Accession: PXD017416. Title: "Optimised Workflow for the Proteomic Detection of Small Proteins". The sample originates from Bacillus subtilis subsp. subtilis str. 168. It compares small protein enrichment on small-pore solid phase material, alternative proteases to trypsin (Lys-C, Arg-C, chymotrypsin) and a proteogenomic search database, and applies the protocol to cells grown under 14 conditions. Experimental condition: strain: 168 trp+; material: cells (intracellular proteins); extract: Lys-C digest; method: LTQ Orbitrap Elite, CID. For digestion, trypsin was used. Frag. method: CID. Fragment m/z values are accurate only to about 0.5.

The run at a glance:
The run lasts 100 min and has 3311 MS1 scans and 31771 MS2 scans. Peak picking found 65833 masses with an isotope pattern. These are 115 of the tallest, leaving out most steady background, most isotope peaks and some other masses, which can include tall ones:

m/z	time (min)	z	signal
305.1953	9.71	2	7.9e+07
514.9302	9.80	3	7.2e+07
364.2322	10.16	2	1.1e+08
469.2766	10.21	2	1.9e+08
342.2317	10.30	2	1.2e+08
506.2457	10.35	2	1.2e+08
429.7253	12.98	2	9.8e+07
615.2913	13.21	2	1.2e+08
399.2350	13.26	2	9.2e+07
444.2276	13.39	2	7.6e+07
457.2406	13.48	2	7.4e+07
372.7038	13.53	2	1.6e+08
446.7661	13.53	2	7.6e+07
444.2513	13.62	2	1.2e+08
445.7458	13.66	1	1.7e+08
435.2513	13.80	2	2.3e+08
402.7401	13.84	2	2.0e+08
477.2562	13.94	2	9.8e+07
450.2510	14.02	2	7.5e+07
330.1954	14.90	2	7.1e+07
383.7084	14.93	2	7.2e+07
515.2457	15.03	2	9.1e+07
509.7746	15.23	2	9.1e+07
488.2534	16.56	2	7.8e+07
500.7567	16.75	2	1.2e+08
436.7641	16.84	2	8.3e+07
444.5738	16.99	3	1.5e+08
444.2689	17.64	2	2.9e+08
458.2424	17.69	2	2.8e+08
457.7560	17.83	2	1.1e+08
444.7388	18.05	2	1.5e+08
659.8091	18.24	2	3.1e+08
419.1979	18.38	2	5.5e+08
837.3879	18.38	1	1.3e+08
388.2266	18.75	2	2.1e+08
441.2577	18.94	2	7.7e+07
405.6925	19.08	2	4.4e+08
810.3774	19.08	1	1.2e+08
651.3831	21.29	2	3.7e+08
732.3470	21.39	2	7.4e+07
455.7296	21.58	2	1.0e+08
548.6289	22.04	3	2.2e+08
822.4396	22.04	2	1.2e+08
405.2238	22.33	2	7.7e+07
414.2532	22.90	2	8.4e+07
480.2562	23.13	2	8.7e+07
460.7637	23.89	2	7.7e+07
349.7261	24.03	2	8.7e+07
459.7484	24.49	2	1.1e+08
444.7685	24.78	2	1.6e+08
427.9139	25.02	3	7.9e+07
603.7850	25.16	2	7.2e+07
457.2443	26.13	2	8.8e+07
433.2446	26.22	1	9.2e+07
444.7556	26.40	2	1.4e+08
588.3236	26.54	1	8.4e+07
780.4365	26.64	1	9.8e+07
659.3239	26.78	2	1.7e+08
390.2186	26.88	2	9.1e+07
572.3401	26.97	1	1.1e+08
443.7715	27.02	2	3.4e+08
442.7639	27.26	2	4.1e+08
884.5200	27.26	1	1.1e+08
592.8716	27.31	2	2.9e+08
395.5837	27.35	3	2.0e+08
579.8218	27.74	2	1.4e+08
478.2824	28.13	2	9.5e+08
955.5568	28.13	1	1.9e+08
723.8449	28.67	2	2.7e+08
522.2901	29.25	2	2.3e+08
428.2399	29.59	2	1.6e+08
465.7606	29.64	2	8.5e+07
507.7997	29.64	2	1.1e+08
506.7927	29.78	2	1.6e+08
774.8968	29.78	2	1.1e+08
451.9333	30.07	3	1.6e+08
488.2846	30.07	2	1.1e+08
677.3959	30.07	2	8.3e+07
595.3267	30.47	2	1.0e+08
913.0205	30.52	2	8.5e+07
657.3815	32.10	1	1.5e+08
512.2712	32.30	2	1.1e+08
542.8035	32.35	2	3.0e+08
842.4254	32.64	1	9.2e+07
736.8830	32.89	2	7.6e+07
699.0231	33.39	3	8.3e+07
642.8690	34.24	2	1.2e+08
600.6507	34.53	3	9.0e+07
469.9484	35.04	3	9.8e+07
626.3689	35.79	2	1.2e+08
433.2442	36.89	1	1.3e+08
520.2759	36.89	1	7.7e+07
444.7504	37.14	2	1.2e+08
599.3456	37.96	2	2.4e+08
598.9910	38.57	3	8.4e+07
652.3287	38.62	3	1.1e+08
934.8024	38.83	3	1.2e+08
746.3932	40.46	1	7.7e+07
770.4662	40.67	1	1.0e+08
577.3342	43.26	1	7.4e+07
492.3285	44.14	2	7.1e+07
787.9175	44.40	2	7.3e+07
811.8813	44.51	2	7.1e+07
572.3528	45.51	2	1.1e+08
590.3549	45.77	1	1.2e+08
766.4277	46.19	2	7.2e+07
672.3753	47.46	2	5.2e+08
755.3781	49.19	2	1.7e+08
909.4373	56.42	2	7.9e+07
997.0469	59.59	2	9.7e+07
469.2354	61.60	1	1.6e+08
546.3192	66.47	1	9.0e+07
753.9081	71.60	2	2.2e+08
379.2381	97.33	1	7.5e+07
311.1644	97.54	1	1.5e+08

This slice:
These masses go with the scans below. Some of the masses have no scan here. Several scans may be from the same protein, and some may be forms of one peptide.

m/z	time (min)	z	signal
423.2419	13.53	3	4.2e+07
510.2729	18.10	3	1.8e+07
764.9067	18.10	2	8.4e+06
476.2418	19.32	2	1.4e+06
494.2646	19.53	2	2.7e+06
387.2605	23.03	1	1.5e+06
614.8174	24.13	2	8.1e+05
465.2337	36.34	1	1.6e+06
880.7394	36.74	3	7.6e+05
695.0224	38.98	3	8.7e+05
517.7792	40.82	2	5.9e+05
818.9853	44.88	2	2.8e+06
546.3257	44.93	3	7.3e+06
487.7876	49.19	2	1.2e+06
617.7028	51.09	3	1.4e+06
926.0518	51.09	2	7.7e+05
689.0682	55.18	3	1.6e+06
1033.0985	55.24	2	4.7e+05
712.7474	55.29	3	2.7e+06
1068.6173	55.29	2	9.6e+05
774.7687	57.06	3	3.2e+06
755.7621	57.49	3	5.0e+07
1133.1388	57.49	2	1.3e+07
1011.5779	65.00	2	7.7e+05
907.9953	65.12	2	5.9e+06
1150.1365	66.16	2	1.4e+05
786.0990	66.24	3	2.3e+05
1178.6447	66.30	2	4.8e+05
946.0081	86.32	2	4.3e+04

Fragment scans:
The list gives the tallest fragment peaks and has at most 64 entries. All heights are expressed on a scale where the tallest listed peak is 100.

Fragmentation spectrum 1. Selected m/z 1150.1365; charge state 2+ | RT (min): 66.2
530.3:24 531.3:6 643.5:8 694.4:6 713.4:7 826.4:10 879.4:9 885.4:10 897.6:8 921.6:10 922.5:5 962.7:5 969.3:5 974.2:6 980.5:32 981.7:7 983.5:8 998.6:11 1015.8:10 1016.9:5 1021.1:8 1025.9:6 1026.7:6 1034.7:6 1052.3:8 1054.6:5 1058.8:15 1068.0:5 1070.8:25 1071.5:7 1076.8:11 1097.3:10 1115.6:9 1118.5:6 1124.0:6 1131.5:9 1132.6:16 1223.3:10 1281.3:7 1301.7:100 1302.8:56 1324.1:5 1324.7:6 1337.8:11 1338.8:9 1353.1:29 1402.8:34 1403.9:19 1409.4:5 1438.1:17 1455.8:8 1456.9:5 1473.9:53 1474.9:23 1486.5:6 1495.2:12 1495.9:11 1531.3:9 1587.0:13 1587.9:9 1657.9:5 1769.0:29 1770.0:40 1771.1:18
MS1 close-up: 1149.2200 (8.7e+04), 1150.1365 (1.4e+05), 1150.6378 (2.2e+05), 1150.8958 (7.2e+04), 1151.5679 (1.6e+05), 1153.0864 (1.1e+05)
Fragment assignments:
m/z 694.4: y(6)
m/z 921.6: y(8) +NL
m/z 1034.7: y(9) +I
m/z 1301.7: y(12) +PGL
m/z 1402.8: y(13) +T
m/z 1473.9: y(14) +A
m/z 1587.0: y(15) +I
m/z 713.4: b(7)
m/z 826.4: b(8) +I
m/z 897.6: b(9) +A
m/z 998.6: b(10) +T
m/z 1455.8: y(14)-H2O
m/z 879.4: b(9)-H2O
m/z 980.5: b(10)-H2O
m/z 922.5: y(8) M+1
m/z 1302.8: y(12) M+1
m/z 1403.9: y(13) M+1
m/z 1456.9: y(14)-H2O M+1
Peptide: VQGISDLIATPGLINLDFADVK (0.90)

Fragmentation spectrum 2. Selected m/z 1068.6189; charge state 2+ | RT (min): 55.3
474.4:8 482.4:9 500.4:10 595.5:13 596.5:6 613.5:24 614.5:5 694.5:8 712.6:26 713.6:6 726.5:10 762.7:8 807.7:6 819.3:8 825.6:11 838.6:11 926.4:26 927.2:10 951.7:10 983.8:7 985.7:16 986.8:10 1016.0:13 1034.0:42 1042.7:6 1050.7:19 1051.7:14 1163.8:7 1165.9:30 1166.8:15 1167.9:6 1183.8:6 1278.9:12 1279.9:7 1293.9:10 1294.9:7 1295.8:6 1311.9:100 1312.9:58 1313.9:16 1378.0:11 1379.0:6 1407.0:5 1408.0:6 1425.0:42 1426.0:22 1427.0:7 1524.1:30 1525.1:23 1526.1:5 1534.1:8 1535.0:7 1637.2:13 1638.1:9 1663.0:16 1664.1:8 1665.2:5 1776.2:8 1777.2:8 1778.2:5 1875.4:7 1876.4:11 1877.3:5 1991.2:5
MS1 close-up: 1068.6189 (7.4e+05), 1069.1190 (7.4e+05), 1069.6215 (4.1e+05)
Fragment assignments:
m/z 474.4: y(4)
m/z 985.7: y(8)
m/z 1311.9: y(11) +PND
m/z 1425.0: y(12) +I
m/z 1524.1: y(13) +V
m/z 762.7: y(13)^2
m/z 1637.2: y(14) +I
m/z 819.3: y(14)^2
m/z 926.4: y(16)^2 +TL
m/z 983.8: y(17)^2 +D
m/z 500.4: b(5)
m/z 613.5: b(6) +I
m/z 712.6: b(7) +V
m/z 825.6: b(8) +I
m/z 1534.1: b(14)
m/z 1663.0: b(15) +E
m/z 1776.2: b(16) +I
m/z 1407.0: y(12)-H2O
m/z 1408.0: y(12)-NH3
m/z 482.4: b(5)-H2O
m/z 595.5: b(6)-H2O
m/z 694.5: b(7)-H2O
m/z 807.7: b(8)-H2O
m/z 614.5: b(6) M+1
m/z 713.6: b(7) M+1
m/z 986.8: y(8) M+1
m/z 1312.9: y(11) M+1
m/z 1426.0: y(12) M+1
m/z 1525.1: y(13) M+1
m/z 1535.0: b(14) M+1
m/z 1638.1: y(14) M+1
m/z 1664.1: b(15) M+1
m/z 1777.2: b(16) M+1
Peptide: AVDTLIVIPNDRILEIVDK (0.99)

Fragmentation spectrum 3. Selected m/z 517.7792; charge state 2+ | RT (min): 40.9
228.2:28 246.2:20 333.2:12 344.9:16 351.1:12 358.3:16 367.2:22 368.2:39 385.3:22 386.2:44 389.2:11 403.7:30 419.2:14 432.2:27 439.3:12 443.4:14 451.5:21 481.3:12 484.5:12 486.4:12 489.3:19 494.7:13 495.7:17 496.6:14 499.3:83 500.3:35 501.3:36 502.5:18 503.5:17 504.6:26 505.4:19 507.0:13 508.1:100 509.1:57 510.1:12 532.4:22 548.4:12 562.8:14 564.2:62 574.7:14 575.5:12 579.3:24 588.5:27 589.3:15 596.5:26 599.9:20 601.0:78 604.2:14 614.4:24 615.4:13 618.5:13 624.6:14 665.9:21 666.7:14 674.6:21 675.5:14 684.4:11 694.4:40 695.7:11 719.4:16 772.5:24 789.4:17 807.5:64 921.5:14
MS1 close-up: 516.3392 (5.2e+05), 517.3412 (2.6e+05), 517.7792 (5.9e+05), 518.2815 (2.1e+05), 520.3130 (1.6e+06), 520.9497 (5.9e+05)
Fragment assignments:
m/z 246.2: y(2) +VK
m/z 432.2: y(4) +AD
m/z 579.3: y(5) +F
m/z 694.4: y(6) +D
m/z 807.5: y(7) +L
m/z 921.5: y(8) +N
m/z 228.2: b(2) +IN
m/z 789.4: b(7)
m/z 439.3: b(4)-NH3
Peptide: INLDFADVK (0.99)

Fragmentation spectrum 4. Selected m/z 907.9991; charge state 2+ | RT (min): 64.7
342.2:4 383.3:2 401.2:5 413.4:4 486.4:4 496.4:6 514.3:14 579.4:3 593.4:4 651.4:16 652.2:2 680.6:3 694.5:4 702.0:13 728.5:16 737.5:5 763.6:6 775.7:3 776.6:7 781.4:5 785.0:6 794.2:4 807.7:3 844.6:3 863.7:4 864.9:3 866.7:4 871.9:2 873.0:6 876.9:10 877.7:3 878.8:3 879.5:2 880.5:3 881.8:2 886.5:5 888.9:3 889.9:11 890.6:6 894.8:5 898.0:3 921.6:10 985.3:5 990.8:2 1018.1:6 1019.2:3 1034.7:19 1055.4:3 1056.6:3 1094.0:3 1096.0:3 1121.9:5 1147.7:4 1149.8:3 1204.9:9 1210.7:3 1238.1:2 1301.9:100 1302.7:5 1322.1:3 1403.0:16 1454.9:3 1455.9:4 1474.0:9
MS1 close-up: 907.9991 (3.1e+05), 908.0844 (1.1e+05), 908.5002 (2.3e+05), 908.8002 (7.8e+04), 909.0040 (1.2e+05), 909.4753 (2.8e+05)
Relative to scan 1, the neutral mass is about 484.27 Da lighter. The peaks in common include scan 1's y(6), y(8), y(9), y(12), y(13) and y(14). Shifted by that mass: that scan's b(8) to 342.2 (b(3) here), b(9) to 413.4 (b(4) here), b(10) to 514.3 (b(5) here).
Fragment assignments:
m/z 579.4: y(5)
m/z 694.5: y(6) +D
m/z 807.7: y(7) +L
m/z 921.6: y(8) +N
m/z 1034.7: y(9) +I
m/z 1147.7: y(10) +L
m/z 1204.9: y(11) +G
m/z 1301.9: y(12) +P
m/z 1403.0: y(13) +T
m/z 702.0: y(13)^2
m/z 1474.0: y(14) +A
m/z 794.2: y(15)^2 +I
m/z 342.2: b(3) +DLI
m/z 413.4: b(4) +A
m/z 514.3: b(5) +T
m/z 894.8: b(9)
m/z 1121.9: b(11) +NL
m/z 1454.9: b(14) +DFA
m/z 1455.9: y(14)-H2O
m/z 728.5: y(14)-H2O^2
m/z 496.4: b(5)-H2O
m/z 593.4: b(6)-H2O
m/z 763.6: b(8)-H2O
m/z 876.9: b(9)-H2O
m/z 990.8: b(10)-H2O
m/z 486.4: a(5)
m/z 866.7: a(9)
m/z 651.4: y(12)^2 or b(7)-NH3
m/z 877.7: b(9)-H2O M+1
m/z 1302.7: y(12) M+1
Peptide: DLIATPGLINLDFADVK (0.99)

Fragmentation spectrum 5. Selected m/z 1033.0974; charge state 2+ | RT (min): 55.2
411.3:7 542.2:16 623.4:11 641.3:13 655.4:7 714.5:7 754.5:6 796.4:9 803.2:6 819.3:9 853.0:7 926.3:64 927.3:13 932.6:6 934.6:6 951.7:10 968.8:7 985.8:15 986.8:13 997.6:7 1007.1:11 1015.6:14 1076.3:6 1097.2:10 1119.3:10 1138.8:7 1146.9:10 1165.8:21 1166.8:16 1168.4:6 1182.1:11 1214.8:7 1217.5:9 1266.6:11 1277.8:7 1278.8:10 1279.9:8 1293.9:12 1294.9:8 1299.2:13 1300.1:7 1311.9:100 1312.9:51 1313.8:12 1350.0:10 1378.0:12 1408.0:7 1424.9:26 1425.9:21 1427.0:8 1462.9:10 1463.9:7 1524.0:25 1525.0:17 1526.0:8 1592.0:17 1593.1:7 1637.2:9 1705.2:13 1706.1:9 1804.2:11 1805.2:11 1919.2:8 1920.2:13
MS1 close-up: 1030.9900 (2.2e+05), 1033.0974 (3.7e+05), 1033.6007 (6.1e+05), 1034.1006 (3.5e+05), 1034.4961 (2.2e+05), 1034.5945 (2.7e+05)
Compared with scan 2, the neutral mass is about 71.04 Da lighter. Shared peaks include scan 2's y(8), y(11), y(12), y(13), y(14), y(14)^2 and y(16)^2. Moved by the same mass: scan 2's b(7) to 641.3 (b(6) here), b(8) to 754.5 (b(7) here), b(14) to 1462.9 (b(13) here), b(15) to 1592.0 (b(14) here), b(16) to 1705.2 (b(15) here).
Fragment assignments:
m/z 985.8: y(8)
m/z 1214.8: y(10) +ND
m/z 1311.9: y(11) +P
m/z 1424.9: y(12) +I
m/z 1524.0: y(13) +V
m/z 1637.2: y(14) +I
m/z 819.3: y(14)^2
m/z 926.3: y(16)^2 +TL
m/z 641.3: b(6)
m/z 754.5: b(7) +I
m/z 1350.0: b(12)
m/z 1462.9: b(13) +L
m/z 1592.0: b(14) +E
m/z 1705.2: b(15) +I
m/z 853.0: b(15)^2
m/z 1804.2: b(16) +V
m/z 1919.2: b(17) +D
m/z 968.8: y(8)-NH3
m/z 1293.9: y(11)-H2O
m/z 1408.0: y(12)-NH3
m/z 411.3: b(4)-H2O
m/z 623.4: b(6)-H2O
m/z 542.2: b(5) or y(9)-H2O^2
m/z 1294.9: y(11)-H2O M+1
m/z 1312.9: y(11) M+1
m/z 1425.9: y(12) M+1
m/z 1463.9: b(13) M+1
m/z 1525.0: y(13) M+1
m/z 1593.1: b(14) M+1
m/z 1706.1: b(15) M+1
m/z 1805.2: b(16) M+1
Peptide: VDTLIVIPNDRILEIVDK (0.99)

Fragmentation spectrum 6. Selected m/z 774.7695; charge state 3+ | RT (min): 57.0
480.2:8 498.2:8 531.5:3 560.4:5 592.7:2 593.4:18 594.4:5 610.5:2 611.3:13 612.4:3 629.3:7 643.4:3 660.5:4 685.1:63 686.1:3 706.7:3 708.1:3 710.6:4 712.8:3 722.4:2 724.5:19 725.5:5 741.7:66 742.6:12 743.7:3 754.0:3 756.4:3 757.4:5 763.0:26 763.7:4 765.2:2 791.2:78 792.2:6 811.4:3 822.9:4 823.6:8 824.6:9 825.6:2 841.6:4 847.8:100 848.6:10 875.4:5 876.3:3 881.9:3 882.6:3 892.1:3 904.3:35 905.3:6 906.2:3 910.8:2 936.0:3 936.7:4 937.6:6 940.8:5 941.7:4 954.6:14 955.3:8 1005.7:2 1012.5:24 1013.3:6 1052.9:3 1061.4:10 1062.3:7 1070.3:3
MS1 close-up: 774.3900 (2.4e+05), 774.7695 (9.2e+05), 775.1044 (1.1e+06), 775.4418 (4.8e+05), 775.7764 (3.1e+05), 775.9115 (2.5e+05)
Fragment assignments:
m/z 531.5: y(4)
m/z 660.5: y(5) +E
m/z 685.1: y(11)^2
m/z 741.7: y(12)^2 +I
m/z 791.2: y(13)^2 +V
m/z 847.8: y(14)^2 +I
m/z 904.3: y(15)^2 +L
m/z 1012.5: y(17)^2 +DT
m/z 1061.4: y(18)^2 +V
m/z 629.3: b(6)
m/z 611.3: b(6)-H2O
m/z 724.5: b(7)-H2O
m/z 954.6: b(9) or y(16)^2
m/z 612.4: b(6)-H2O M+1
m/z 725.5: b(7)-H2O M+1
Peptide: EAVDTLIVIPNDRILEIVD(cam)K (0.25) or EAVDTLIVIPNDRILE(cam)IVDK (0.10)
The doubt is over which residue is modified.

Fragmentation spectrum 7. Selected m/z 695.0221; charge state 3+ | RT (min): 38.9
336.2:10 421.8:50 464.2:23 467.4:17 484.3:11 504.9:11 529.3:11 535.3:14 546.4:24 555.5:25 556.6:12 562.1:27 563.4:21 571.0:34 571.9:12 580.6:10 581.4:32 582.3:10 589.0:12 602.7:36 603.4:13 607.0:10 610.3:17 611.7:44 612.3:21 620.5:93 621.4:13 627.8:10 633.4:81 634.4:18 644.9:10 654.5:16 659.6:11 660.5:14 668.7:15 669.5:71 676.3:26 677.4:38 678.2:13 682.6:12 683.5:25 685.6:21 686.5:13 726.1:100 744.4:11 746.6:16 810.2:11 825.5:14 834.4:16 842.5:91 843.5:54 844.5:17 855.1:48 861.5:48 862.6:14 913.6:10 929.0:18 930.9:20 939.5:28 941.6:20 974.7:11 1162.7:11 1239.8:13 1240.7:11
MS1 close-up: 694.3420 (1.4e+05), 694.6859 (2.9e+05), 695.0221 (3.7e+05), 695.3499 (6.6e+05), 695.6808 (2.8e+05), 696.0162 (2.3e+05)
Fragment assignments:
m/z 633.4: y(5)
m/z 746.6: y(6) +I
m/z 861.5: y(7) +D
m/z 974.7: y(8) +L
m/z 610.3: b(5)
m/z 504.9: b(9)^2
m/z 555.5: b(10)^2 +T
m/z 611.7: b(11)^2 +L
m/z 669.5: b(12)^2 +D
m/z 726.1: b(13)^2 +I
m/z 464.2: b(4)-H2O
m/z 546.4: b(10)-H2O^2
m/z 660.5: b(12)-H2O^2
m/z 634.4: y(5) M+1
m/z 862.6: y(7) M+1
Peptide: RHTSQPADDTLDIPTFLR (0.90)

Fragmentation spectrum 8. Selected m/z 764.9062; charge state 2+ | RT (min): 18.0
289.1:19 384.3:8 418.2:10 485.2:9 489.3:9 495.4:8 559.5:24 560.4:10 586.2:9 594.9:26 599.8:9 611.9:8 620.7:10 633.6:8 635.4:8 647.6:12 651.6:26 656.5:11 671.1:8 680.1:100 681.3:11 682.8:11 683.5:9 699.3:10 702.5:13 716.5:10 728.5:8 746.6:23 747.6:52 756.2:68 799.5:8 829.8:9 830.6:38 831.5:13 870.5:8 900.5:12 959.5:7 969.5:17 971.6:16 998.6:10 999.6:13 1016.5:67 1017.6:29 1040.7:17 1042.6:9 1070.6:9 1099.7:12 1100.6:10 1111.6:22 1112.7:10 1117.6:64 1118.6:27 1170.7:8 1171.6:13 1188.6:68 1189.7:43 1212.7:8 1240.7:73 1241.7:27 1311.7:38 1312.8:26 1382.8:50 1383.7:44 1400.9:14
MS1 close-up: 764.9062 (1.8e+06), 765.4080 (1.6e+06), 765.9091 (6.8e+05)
Fragment assignments:
m/z 289.1: y(3) +AAK
m/z 418.2: y(4) +E
m/z 489.3: y(5) +A
m/z 560.4: y(6) +A
m/z 716.5: y(7) +R
m/z 830.6: y(8) +N
m/z 959.5: y(9) +E
m/z 1016.5: y(10) +G
m/z 1117.6: y(11) +T
m/z 559.5: y(11)^2
m/z 1188.6: y(12) +A
m/z 594.9: y(12)^2
m/z 651.6: y(13)^2 +I
m/z 680.1: y(14)^2 +G
m/z 699.3: b(8)
m/z 969.5: b(10) +NR
m/z 1040.7: b(11) +A
m/z 1111.6: b(12) +A
m/z 1240.7: b(13) +E
m/z 1311.7: b(14) +A
m/z 656.5: b(14)^2
m/z 1382.8: b(15) +A
m/z 999.6: y(10)-NH3
m/z 1170.7: y(12)-H2O
m/z 1171.6: y(12)-NH3
m/z 671.1: y(14)-H2O^2
m/z 495.4: b(6)-H2O
m/z 384.3: a(5)
m/z 1212.7: a(13)
m/z 756.2: precursor-H2O^2
m/z 831.5: y(8) M+1
m/z 1017.6: y(10) M+1
m/z 1112.7: b(12) M+1
m/z 1118.6: y(11) M+1
m/z 1189.7: y(12) M+1
m/z 1241.7: b(13) M+1
m/z 1312.8: b(14) M+1
m/z 1383.7: b(15) M+1
Peptide: GIGIATGENRAAEAAK (0.99)

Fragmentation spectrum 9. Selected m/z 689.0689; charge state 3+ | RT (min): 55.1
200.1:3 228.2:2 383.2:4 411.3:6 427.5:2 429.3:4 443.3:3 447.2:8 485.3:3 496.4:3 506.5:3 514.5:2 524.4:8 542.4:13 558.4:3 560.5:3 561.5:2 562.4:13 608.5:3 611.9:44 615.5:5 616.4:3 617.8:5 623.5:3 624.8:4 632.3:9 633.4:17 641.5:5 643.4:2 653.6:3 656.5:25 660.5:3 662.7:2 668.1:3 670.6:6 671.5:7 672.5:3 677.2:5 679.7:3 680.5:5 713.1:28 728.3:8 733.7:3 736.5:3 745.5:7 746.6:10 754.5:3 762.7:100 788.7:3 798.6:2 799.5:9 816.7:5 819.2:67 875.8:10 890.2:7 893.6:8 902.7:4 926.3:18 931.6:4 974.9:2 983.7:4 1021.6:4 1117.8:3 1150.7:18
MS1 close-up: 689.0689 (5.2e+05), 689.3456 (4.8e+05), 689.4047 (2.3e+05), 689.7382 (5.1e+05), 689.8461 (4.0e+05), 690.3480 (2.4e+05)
Same neutral mass as scan 5, at another charge and at about the same time. The peaks in common include scan 5's b(6), b(7), y(14)^2 and y(16)^2.
Fragment assignments:
m/z 656.5: y(11)^2
m/z 713.1: y(12)^2 +I
m/z 762.7: y(13)^2 +V
m/z 819.2: y(14)^2 +I
m/z 875.8: y(15)^2 +L
m/z 926.3: y(16)^2 +T
m/z 983.7: y(17)^2 +D
m/z 429.3: b(4)
m/z 542.4: b(5) +I
m/z 641.5: b(6) +V
m/z 754.5: b(7) +I
m/z 902.7: b(16)^2
m/z 611.9: y(16)-H2O^3
m/z 411.3: b(4)-H2O
m/z 524.4: b(5)-H2O
m/z 736.5: b(7)-H2O
Peptide: VDTLIVIPNDRILEIVDK (0.90)

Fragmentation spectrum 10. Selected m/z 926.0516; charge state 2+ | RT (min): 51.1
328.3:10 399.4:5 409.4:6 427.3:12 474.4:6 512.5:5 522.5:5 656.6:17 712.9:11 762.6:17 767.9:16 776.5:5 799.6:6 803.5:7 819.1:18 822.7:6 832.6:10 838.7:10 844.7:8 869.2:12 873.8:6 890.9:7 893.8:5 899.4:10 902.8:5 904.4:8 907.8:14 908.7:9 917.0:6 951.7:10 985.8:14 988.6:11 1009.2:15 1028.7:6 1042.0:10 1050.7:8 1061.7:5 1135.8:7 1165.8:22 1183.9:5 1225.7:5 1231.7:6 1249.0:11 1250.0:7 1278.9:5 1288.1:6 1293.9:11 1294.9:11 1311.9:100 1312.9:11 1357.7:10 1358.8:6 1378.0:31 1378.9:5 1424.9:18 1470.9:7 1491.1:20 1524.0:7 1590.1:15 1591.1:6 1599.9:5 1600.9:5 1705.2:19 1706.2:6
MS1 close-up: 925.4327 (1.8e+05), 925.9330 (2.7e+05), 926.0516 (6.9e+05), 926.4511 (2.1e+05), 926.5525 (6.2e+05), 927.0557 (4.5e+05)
Compared with scan 5, the neutral mass is about 214.09 Da lighter. Recurring here: scan 5's y(8), y(11), y(12), y(13) and y(14)^2. Shifted by that mass: scan 5's b(6) to 427.3 (b(4) here), b(12) to 1135.8 (b(10) here), b(13) to 1249.0 (b(11) here), b(14) to 1378.0 (b(12) here), b(15) to 1491.1 (b(13) here).
Fragment assignments:
m/z 474.4: y(4)
m/z 985.8: y(8)
m/z 1311.9: y(11) +PND
m/z 656.6: y(11)^2
m/z 1424.9: y(12) +I
m/z 712.9: y(12)^2
m/z 1524.0: y(13) +V
m/z 762.6: y(13)^2
m/z 819.1: y(14)^2 +I
m/z 328.3: b(3) +TLI
m/z 427.3: b(4) +V
m/z 1135.8: b(10)
m/z 1249.0: b(11) +L
m/z 1378.0: b(12) +E
m/z 1491.1: b(13) +I
m/z 1590.1: b(14) +V
m/z 1705.2: b(15) +D
m/z 1293.9: y(11)-H2O
m/z 1294.9: y(11)-NH3
m/z 409.4: b(4)-H2O
m/z 522.5: b(5)-H2O
m/z 399.4: a(4)
m/z 512.5: a(5)
m/z 1250.0: b(11) M+1
m/z 1312.9: y(11) M+1
m/z 1378.9: b(12) M+1
m/z 1591.1: b(14) M+1
m/z 1706.2: b(15) M+1
Peptide: TLIVIPNDRILEIVDK (0.99)

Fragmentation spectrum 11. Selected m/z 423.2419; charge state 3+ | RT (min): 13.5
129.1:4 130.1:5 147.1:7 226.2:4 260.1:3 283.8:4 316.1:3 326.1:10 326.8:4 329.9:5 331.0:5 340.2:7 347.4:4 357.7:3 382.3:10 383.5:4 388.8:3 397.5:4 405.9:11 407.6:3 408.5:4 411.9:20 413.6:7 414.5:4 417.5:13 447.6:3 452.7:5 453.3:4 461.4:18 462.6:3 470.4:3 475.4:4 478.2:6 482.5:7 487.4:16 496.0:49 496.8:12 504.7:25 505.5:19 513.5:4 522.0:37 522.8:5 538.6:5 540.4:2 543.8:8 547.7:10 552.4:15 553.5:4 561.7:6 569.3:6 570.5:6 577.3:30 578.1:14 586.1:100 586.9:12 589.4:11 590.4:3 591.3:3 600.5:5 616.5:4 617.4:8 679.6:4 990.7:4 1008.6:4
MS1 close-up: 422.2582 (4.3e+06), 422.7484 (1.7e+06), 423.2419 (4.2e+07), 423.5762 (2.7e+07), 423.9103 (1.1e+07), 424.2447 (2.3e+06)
Fragment assignments:
m/z 147.1: y(1) +K
m/z 260.1: y(2) +I
m/z 347.4: y(3) +S
m/z 475.4: y(4) +Q
m/z 589.4: y(5) +N
m/z 522.0: y(9)^2
m/z 586.1: y(10)^2 +Q
m/z 226.2: b(2) +PQ
m/z 382.3: b(3) +R
m/z 283.8: b(5)^2 +PS
m/z 679.6: b(6) +L
m/z 340.2: b(6)^2
m/z 461.4: b(8)^2 +NQ
m/z 1008.6: b(9) +S
m/z 504.7: b(9)^2
m/z 129.1: y(1)-H2O
m/z 496.0: b(9)-H2O^2
m/z 552.4: b(10)-H2O^2
m/z 577.3: y(10)-H2O^2 or y(10)-NH3^2
m/z 417.5: precursor-H2O^3
m/z 590.4: y(5) M+1
Peptide: PQRPSLNQSIK (0.99)

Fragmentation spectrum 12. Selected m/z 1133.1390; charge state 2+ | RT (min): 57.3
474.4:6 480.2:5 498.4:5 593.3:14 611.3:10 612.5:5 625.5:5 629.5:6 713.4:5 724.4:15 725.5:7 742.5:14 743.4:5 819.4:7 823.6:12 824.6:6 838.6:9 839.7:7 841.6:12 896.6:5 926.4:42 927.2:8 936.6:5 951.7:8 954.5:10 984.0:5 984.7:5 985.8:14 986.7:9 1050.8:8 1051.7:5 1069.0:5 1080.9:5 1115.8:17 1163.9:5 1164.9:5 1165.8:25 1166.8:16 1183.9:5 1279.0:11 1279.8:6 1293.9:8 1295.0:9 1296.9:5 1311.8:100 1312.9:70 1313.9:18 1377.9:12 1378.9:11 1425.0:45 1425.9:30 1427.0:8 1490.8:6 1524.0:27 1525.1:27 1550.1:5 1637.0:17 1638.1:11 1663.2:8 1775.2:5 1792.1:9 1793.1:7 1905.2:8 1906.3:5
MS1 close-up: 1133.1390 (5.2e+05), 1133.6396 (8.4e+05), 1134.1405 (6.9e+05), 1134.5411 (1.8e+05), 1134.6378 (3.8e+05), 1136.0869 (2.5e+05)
Relative to scan 2, this peptide measures about 129.04 Da heavier. Shared peaks include scan 2's y(4), y(8), y(11), y(12), y(13), y(14) and y(16)^2. Moved by the same mass: scan 2's b(5) to 629.5 (b(6) here), b(6) to 742.5 (b(7) here), b(7) to 841.6 (b(8) here), b(8) to 954.5 (b(9) here), b(14) to 1663.2 (b(15) here).
Fragment assignments:
m/z 474.4: y(4)
m/z 985.8: y(8)
m/z 1311.8: y(11) +PND
m/z 1425.0: y(12) +I
m/z 1524.0: y(13) +V
m/z 1637.0: y(14) +I
m/z 926.4: y(16)^2 +TL
m/z 629.5: b(6)
m/z 742.5: b(7) +I
m/z 841.6: b(8) +V
m/z 954.5: b(9) +I
m/z 1165.8: b(11) +PN
m/z 1550.1: b(14) +DRI
m/z 1663.2: b(15) +L
m/z 1792.1: b(16) +E
m/z 896.6: b(16)^2
m/z 1905.2: b(17) +I
m/z 1293.9: y(11)-H2O
m/z 498.4: b(5)-H2O
m/z 611.3: b(6)-H2O
m/z 724.4: b(7)-H2O
m/z 823.6: b(8)-H2O
m/z 936.6: b(9)-H2O
m/z 1775.2: b(16)-NH3
m/z 743.4: b(7) M+1
m/z 824.6: b(8)-H2O M+1
m/z 986.7: y(8) M+1
m/z 1166.8: b(11) M+1
m/z 1312.9: y(11) M+1
m/z 1425.9: y(12) M+1
m/z 1525.1: y(13) M+1
m/z 1638.1: y(14) M+1
m/z 1793.1: b(16) M+1
m/z 1906.3: b(17) M+1
Peptide: EAVDTLIVIPNDRILEIVDK (0.99)

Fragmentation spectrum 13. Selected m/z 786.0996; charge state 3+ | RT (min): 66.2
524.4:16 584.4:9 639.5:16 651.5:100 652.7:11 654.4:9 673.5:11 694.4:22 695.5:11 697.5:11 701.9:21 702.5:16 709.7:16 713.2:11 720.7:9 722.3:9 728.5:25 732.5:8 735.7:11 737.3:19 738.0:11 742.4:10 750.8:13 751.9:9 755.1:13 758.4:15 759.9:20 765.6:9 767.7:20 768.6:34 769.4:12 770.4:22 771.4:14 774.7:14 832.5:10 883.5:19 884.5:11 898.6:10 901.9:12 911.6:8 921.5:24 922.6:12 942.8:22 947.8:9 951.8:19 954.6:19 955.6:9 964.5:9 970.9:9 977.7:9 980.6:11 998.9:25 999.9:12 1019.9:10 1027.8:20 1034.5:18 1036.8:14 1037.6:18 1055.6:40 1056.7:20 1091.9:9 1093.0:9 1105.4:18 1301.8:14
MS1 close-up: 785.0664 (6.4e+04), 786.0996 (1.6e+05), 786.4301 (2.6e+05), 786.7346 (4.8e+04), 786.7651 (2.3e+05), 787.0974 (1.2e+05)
Against scan 1, the neutral mass is about 57.02 Da heavier. The peaks in common include scan 1's y(6), y(8), y(9) and y(12). Shifted by that mass: that scan's b(7) to 770.4 (b(8) here), b(8) to 883.5 (b(9) here), b(9) to 954.6 (b(10) here), b(10) to 1055.6 (b(11) here).
Fragment assignments:
m/z 694.4: y(6)
m/z 921.5: y(8) +NL
m/z 1034.5: y(9) +I
m/z 1301.8: y(12) +PGL
m/z 651.5: y(12)^2
m/z 701.9: y(13)^2 +T
m/z 951.8: y(18)^2
m/z 1036.8: y(20)^2 +GI
m/z 770.4: b(8)
m/z 883.5: b(9) +I
m/z 954.6: b(10) +A
m/z 1055.6: b(11) +T
m/z 1037.6: b(11)-H2O
m/z 695.5: y(6) M+1
m/z 771.4: b(8) M+1
m/z 884.5: b(9) M+1
m/z 922.6: y(8) M+1
m/z 955.6: b(10) M+1
m/z 1056.7: b(11) M+1
Peptide: GVQGISDLIATPGLINLDFADVK (0.90)

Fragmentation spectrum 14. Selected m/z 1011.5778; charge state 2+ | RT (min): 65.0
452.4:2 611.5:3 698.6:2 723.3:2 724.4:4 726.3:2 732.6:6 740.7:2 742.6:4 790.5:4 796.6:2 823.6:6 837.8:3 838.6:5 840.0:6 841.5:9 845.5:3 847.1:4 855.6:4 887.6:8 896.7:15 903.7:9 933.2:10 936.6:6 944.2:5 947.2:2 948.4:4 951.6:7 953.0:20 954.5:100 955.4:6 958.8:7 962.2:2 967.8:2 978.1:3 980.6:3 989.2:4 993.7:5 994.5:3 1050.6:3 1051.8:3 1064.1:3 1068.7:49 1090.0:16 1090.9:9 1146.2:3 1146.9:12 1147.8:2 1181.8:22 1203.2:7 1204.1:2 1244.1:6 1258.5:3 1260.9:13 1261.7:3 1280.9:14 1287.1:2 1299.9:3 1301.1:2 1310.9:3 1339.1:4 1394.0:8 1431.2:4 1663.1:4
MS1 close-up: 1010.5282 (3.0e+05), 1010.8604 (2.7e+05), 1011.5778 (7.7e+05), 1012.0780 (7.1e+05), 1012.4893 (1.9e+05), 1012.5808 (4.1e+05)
Compared with scan 12, this peptide measures about 243.12 Da lighter. Shared peaks include scan 12's b(8), b(15) and b(16)^2. Shifted by that mass: that scan's y(11) to 1068.7 (y(9) here), y(12) to 1181.8 (y(10) here), y(13) to 1280.9 (y(11) here), y(14) to 1394.0 (y(12) here).
Fragment assignments:
m/z 1068.7: y(9)
m/z 1181.8: y(10) +I
m/z 1280.9: y(11) +V
m/z 1394.0: y(12) +I
m/z 947.2: y(17)^2
m/z 841.5: b(8)
m/z 1663.1: b(15)
m/z 896.7: b(16)^2 +E
m/z 953.0: b(17)^2 +I
m/z 611.5: b(6)-H2O
m/z 724.4: b(7)-H2O
m/z 823.6: b(8)-H2O
Peptide: EAVDTLIVIPNDRILEIV (0.99)

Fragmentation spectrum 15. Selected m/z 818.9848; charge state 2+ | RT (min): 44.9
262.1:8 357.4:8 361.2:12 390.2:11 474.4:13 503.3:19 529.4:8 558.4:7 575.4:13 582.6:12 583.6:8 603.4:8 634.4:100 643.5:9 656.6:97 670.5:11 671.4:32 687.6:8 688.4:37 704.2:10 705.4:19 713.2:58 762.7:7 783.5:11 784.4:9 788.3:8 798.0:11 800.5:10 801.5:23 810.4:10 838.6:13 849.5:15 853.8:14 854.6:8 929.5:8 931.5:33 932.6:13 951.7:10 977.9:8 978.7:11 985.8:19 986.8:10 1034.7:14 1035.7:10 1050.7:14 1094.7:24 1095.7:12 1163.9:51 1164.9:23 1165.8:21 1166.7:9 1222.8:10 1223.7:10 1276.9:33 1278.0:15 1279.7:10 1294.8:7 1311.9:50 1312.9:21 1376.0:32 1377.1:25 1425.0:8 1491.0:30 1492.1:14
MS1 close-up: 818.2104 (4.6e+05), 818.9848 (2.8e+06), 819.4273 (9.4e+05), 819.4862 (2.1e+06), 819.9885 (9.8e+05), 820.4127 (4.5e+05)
Against scan 10, this peptide measures about 214.13 Da lighter. The peaks in common include scan 10's y(4), y(8), y(11), y(11)^2, y(12), y(12)^2 and y(13)^2. Shifted by that mass: that scan's b(11) to 1034.7 (b(9) here), b(12) to 1163.9 (b(10) here), b(13) to 1276.9 (b(11) here), b(14) to 1376.0 (b(12) here), b(15) to 1491.0 (b(13) here).
Fragment assignments:
m/z 262.1: y(2) +DK
m/z 361.2: y(3) +V
m/z 474.4: y(4) +I
m/z 603.4: y(5) +E
m/z 985.8: y(8) +RIL
m/z 1311.9: y(11) +PND
m/z 656.6: y(11)^2
m/z 1425.0: y(12) +I
m/z 713.2: y(12)^2
m/z 762.7: y(13)^2 +V
m/z 1034.7: b(9)
m/z 1163.9: b(10) +E
m/z 582.6: b(10)^2
m/z 1276.9: b(11) +I
m/z 1376.0: b(12) +V
m/z 688.4: b(12)^2
m/z 1491.0: b(13) +D
m/z 1294.8: y(11)-NH3
m/z 704.2: y(12)-H2O^2
m/z 634.4: b(6)-H2O
m/z 810.4: precursor-H2O^2
m/z 986.8: y(8) M+1
m/z 1035.7: b(9) M+1
m/z 1164.9: b(10) M+1
m/z 1278.0: b(11) M+1
m/z 1312.9: y(11) M+1
m/z 1377.1: b(12) M+1
m/z 1492.1: b(13) M+1
Peptide: IVIPNDRILEIVDK (0.99)

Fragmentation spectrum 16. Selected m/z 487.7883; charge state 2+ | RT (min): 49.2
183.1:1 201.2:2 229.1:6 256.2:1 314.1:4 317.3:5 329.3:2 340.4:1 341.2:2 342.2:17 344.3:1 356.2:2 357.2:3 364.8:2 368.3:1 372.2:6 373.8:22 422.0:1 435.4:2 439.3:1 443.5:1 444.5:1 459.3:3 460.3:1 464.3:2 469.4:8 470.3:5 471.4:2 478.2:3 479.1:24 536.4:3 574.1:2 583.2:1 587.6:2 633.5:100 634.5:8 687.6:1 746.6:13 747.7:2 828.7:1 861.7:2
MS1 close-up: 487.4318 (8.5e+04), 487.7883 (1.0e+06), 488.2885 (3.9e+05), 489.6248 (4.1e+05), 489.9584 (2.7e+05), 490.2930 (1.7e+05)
Fragment assignments:
m/z 536.4: y(4)
m/z 633.5: y(5) +P
m/z 317.3: y(5)^2
m/z 746.6: y(6) +I
m/z 373.8: y(6)^2
m/z 229.1: b(2) +LD
m/z 342.2: b(3) +I
m/z 479.1: precursor-H2O^2
m/z 634.5: y(5) M+1
m/z 747.7: y(6) M+1
Peptide: LDIPTFLR (0.99)

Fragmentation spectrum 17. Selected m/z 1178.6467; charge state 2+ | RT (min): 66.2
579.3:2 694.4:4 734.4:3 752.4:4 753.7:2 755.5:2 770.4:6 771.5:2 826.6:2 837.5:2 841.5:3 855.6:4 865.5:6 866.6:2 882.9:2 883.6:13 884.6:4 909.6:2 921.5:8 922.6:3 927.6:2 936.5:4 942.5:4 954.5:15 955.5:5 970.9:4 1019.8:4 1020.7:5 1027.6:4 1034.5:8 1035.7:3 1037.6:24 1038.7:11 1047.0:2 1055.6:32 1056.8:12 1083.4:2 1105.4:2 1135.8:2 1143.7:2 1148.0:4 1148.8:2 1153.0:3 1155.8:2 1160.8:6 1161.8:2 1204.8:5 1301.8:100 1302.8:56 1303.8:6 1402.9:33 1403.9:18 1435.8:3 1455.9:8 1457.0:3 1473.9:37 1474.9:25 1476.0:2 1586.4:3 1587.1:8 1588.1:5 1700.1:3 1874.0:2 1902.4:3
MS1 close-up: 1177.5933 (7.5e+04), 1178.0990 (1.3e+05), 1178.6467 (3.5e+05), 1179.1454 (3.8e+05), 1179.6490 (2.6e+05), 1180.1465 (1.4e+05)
The same neutral mass as scan 13, at another charge and at about the same time. Shared peaks include scan 13's b(8), b(9), b(10), b(11), y(6), y(8), y(9) and y(12).
Fragment assignments:
m/z 579.3: y(5)
m/z 694.4: y(6) +D
m/z 921.5: y(8) +NL
m/z 1034.5: y(9) +I
m/z 1204.8: y(11) +GL
m/z 1301.8: y(12) +P
m/z 1402.9: y(13) +T
m/z 1473.9: y(14) +A
m/z 1587.1: y(15) +I
m/z 1700.1: y(16) +L
m/z 770.4: b(8)
m/z 883.6: b(9) +I
m/z 954.5: b(10) +A
m/z 1055.6: b(11) +T
m/z 1435.8: b(15)
m/z 1455.9: y(14)-H2O
m/z 752.4: b(8)-H2O
m/z 865.5: b(9)-H2O
m/z 936.5: b(10)-H2O
m/z 1037.6: b(11)-H2O
m/z 1135.8: b(12)-NH3
m/z 855.6: a(9)
m/z 771.5: b(8) M+1
m/z 884.6: b(9) M+1
m/z 922.6: y(8) M+1
m/z 955.5: b(10) M+1
m/z 1038.7: b(11)-H2O M+1
m/z 1056.8: b(11) M+1
m/z 1302.8: y(12) M+1
m/z 1403.9: y(13) M+1
m/z 1457.0: y(14)-H2O M+1
m/z 1474.9: y(14) M+1
m/z 1588.1: y(15) M+1
Peptide: GVQGISDLIATPGLINLDFADVK (0.99)

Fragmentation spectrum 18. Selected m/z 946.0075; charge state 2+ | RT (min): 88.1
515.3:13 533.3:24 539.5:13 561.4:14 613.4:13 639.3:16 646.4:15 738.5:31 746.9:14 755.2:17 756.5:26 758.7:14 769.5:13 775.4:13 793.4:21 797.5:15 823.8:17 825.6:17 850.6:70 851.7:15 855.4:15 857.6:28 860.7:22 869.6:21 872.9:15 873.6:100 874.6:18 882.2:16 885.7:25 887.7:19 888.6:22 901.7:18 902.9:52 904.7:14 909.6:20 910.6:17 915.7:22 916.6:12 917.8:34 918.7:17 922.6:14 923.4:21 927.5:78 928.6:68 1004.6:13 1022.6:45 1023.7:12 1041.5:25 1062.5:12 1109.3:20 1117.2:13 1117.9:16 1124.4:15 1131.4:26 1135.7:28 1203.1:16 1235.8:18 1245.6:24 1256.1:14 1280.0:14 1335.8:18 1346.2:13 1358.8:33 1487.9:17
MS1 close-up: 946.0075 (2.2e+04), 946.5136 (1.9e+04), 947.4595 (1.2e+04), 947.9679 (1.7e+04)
Fragment assignments:
m/z 533.3: y(4)
m/z 646.4: y(5) +I
m/z 793.4: y(6) +F
m/z 850.6: y(7) +G
m/z 1022.6: y(9) +AT
m/z 1135.7: y(10) +I
m/z 1335.8: y(12) +TV
m/z 888.6: y(16)^2
m/z 756.5: b(7)
m/z 869.6: b(8) +I
m/z 1041.5: b(10) +AT
m/z 1245.6: b(12) +GF
m/z 1358.8: b(13) +I
m/z 1487.9: b(14) +E
m/z 515.3: y(4)-H2O
m/z 775.4: y(6)-H2O
m/z 1004.6: y(9)-H2O
m/z 639.3: b(6)-H2O
m/z 738.5: b(7)-H2O
m/z 922.6: b(9)-H2O
m/z 851.7: y(7) M+1
Peptide: DEIVVTVIATGFIEQEK (0.99)

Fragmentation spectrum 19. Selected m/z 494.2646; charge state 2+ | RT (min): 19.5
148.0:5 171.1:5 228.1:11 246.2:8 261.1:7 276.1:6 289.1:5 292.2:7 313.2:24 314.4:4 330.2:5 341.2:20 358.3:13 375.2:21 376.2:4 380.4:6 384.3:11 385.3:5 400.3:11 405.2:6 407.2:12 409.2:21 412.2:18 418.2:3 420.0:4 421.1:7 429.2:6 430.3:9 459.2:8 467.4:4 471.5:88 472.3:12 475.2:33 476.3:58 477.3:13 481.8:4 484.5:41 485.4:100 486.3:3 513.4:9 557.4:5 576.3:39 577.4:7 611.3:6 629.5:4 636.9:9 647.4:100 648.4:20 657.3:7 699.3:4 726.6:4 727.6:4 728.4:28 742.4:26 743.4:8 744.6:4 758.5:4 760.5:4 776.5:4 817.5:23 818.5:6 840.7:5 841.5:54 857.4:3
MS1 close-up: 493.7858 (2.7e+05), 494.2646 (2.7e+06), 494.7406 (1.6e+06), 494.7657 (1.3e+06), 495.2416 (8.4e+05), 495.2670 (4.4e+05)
Compared with scan 8, this peptide measures about 541.28 Da lighter. The peaks in common include that scan's b(8). Shifted by that mass: that scan's y(8) to 289.1 (y(2) here), y(9) to 418.2 (y(3) here), y(10) to 475.2 (y(4) here), y(11) to 576.3 (y(5) here), y(12) to 647.4 (y(6) here).
Fragment assignments:
m/z 289.1: y(2) +NR
m/z 418.2: y(3) +E
m/z 475.2: y(4) +G
m/z 576.3: y(5) +T
m/z 647.4: y(6) +A
m/z 760.5: y(7) +I
m/z 817.5: y(8) +G
m/z 409.2: y(8)^2
m/z 171.1: b(2) +GI
m/z 228.1: b(3) +G
m/z 341.2: b(4) +I
m/z 412.2: b(5) +A
m/z 513.4: b(6) +T
m/z 699.3: b(8) +GE
m/z 742.4: y(7)-H2O
m/z 313.2: a(4)
m/z 384.3: a(5)
m/z 400.3: y(3)-H2O or y(8)-H2O^2
m/z 485.4: precursor-H2O^2
m/z 577.4: y(5) M+1
m/z 648.4: y(6) M+1
m/z 818.5: y(8) M+1
Peptide: GIGIATGENR (0.99)

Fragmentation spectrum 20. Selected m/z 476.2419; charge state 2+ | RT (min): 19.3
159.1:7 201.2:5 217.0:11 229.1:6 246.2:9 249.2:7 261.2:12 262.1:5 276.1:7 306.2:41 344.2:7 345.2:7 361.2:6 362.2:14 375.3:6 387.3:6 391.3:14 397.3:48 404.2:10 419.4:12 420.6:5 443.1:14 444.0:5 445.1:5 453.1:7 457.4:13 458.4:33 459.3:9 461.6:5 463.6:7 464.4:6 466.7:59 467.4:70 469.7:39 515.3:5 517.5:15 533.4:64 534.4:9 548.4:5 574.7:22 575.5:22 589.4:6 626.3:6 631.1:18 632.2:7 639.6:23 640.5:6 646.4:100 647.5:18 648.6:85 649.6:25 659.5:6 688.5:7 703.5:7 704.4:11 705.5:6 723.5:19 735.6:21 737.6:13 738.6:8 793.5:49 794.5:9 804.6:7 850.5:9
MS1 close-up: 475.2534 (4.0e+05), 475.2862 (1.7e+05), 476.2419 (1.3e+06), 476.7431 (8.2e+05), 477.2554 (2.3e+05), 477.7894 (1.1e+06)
Relative to scan 18, this peptide measures about 939.53 Da lighter. Shared peaks include scan 18's y(4), y(5), y(6) and y(7). Shifted by that mass: scan 18's b(12) to 306.2 (b(3) here), b(13) to 419.4 (b(4) here), b(14) to 548.4 (b(5) here).
Fragment assignments:
m/z 276.1: y(2) +EK
m/z 404.2: y(3) +Q
m/z 533.4: y(4) +E
m/z 646.4: y(5) +I
m/z 793.5: y(6) +F
m/z 397.3: y(6)^2
m/z 850.5: y(7) +G
m/z 159.1: b(2) +TG
m/z 306.2: b(3) +F
m/z 419.4: b(4) +I
m/z 548.4: b(5) +E
m/z 387.3: y(3)-NH3
m/z 515.3: y(4)-H2O
m/z 659.5: b(6)-NH3
m/z 391.3: a(4)
m/z 467.4: precursor-H2O^2
m/z 534.4: y(4) M+1
m/z 647.5: y(5) M+1
m/z 794.5: y(6) M+1
Peptide: TGFIEQEK (0.99)

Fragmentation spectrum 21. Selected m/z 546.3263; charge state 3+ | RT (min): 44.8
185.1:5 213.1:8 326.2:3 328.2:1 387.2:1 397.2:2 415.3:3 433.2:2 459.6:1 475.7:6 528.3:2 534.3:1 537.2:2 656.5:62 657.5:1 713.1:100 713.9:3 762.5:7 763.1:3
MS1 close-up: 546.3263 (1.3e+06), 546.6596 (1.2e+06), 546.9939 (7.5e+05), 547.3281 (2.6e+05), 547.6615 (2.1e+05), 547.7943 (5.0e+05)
Same neutral mass as scan 15, in a different charge state and at about the same time. Shared peaks include scan 15's y(11)^2, y(12)^2 and y(13)^2.
Fragment assignments:
m/z 415.3: y(7)^2
m/z 656.5: y(11)^2
m/z 713.1: y(12)^2 +I
m/z 475.7: y(12)^3
m/z 762.5: y(13)^2 +V
m/z 213.1: b(2) +IV
m/z 326.2: b(3) +I
m/z 185.1: a(2)
Peptide: IVIPNDRILEIVDK (0.90)

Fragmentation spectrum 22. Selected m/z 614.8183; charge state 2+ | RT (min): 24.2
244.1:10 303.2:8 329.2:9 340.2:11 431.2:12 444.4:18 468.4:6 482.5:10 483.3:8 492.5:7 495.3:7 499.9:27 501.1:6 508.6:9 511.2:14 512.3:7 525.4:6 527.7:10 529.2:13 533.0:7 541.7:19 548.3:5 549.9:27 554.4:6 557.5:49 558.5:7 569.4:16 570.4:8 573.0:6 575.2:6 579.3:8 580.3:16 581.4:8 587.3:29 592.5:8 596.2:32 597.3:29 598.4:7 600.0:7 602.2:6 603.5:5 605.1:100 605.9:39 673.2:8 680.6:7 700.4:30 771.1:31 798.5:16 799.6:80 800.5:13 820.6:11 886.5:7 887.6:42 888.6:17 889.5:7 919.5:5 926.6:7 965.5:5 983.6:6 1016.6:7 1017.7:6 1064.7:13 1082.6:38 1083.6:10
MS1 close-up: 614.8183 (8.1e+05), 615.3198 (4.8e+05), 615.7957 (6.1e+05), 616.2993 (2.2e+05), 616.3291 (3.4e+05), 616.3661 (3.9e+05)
Fragment assignments:
m/z 303.2: y(3) +GVQ
m/z 431.2: y(4) +Q
m/z 587.3: y(5) +R
m/z 700.4: y(6) +L
m/z 799.6: y(7) +V
m/z 529.2: b(5)
m/z 798.5: b(7) +LR
m/z 926.6: b(8) +Q
m/z 983.6: b(9) +G
m/z 1082.6: b(10) +V
m/z 569.4: y(5)-H2O
m/z 511.2: b(5)-H2O
m/z 965.5: b(9)-H2O
m/z 1064.7: b(10)-H2O
m/z 570.4: y(5)-H2O M+1
m/z 800.5: y(7) M+1
m/z 1083.6: b(10) M+1
Peptide: EADNVLRQGVQ (0.99)

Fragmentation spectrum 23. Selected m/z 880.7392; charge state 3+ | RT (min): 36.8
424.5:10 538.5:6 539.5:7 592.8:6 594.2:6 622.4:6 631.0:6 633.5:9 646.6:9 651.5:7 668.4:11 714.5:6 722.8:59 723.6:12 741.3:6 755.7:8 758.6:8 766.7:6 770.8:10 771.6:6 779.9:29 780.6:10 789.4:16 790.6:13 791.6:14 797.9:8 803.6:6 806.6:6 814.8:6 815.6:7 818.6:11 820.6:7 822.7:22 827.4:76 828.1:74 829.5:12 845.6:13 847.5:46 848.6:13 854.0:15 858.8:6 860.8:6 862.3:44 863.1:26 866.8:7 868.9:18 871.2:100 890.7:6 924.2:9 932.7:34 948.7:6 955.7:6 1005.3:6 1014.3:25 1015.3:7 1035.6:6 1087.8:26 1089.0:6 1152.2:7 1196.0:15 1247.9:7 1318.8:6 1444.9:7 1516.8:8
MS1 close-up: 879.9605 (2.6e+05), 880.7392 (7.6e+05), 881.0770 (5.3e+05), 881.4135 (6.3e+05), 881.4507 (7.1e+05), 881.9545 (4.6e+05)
Fragment assignments:
m/z 622.4: y(5)
m/z 847.5: y(7) +PQ
m/z 424.5: y(7)^2
m/z 948.7: y(8) +T
m/z 1035.6: y(9) +S
m/z 646.6: y(12)^2 +AAN
m/z 932.7: y(17)^2
m/z 1014.3: y(18)^2 +Y
m/z 1087.8: y(19)^2 +F
m/z 1152.2: y(20)^2 +E
m/z 1196.0: y(21)^2 +S
m/z 803.6: b(14)^2
m/z 1247.9: b(22)^2
m/z 829.5: y(7)-H2O
m/z 848.6: y(7) M+1
Peptide: YSSEFYGPFRDAANSTPQFGDRK (0.99)

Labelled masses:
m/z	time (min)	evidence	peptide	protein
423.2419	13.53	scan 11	PQRPSLNQSIK	ftsZ
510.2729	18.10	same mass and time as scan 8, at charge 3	GIGIATGENRAAEAAK	ftsZ
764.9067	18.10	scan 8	GIGIATGENRAAEAAK	ftsZ
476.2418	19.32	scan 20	TGFIEQEK	ftsZ
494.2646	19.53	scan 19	GIGIATGENR	ftsZ
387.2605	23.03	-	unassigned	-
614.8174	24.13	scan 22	EADNVLRQGVQ	ftsZ
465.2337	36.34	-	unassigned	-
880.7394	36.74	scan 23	YSSEFYGPFRDAANSTPQFGDRK	hemB
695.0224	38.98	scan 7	RHTSQPADDTLDIPTFLR	ftsZ
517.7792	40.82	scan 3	INLDFADVK	ftsZ
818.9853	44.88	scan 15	IVIPNDRILEIVDK	ftsZ
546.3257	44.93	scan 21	IVIPNDRILEIVDK	ftsZ
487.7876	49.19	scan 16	LDIPTFLR	ftsZ
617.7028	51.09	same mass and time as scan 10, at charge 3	TLIVIPNDRILEIVDK	ftsZ
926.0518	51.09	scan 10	TLIVIPNDRILEIVDK	ftsZ
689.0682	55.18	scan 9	VDTLIVIPNDRILEIVDK	ftsZ
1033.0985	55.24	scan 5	VDTLIVIPNDRILEIVDK	ftsZ
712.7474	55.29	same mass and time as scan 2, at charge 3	AVDTLIVIPNDRILEIVDK	ftsZ
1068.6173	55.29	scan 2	AVDTLIVIPNDRILEIVDK	ftsZ
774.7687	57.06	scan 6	EAVDTLIVIPNDRILEIVD(cam)K (only a guess)	ftsZ, if the peptide is right
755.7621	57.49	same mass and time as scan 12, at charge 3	EAVDTLIVIPNDRILEIVDK	ftsZ
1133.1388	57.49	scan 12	EAVDTLIVIPNDRILEIVDK	ftsZ
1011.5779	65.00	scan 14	EAVDTLIVIPNDRILEIV	ftsZ
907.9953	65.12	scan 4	DLIATPGLINLDFADVK	ftsZ
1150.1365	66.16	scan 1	VQGISDLIATPGLINLDFADVK	ftsZ
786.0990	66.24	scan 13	GVQGISDLIATPGLINLDFADVK	ftsZ
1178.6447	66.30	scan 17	GVQGISDLIATPGLINLDFADVK	ftsZ
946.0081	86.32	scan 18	DEIVVTVIATGFIEQEK	ftsZ

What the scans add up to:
- Scans 1, 2, 3, 4, 5, 7, 8, 9, 10, 11, 12, 13, 14, 15, 16, 17, 18, 19, 20, 21 and 22: 18 peptides of Cell division protein FtsZ (ftsZ, P17865). These scans cover residues 156-175, 185-215, 227-242, 304-320, 325-335 and 359-376 of its 382 residues. Scan 6 may belong here too.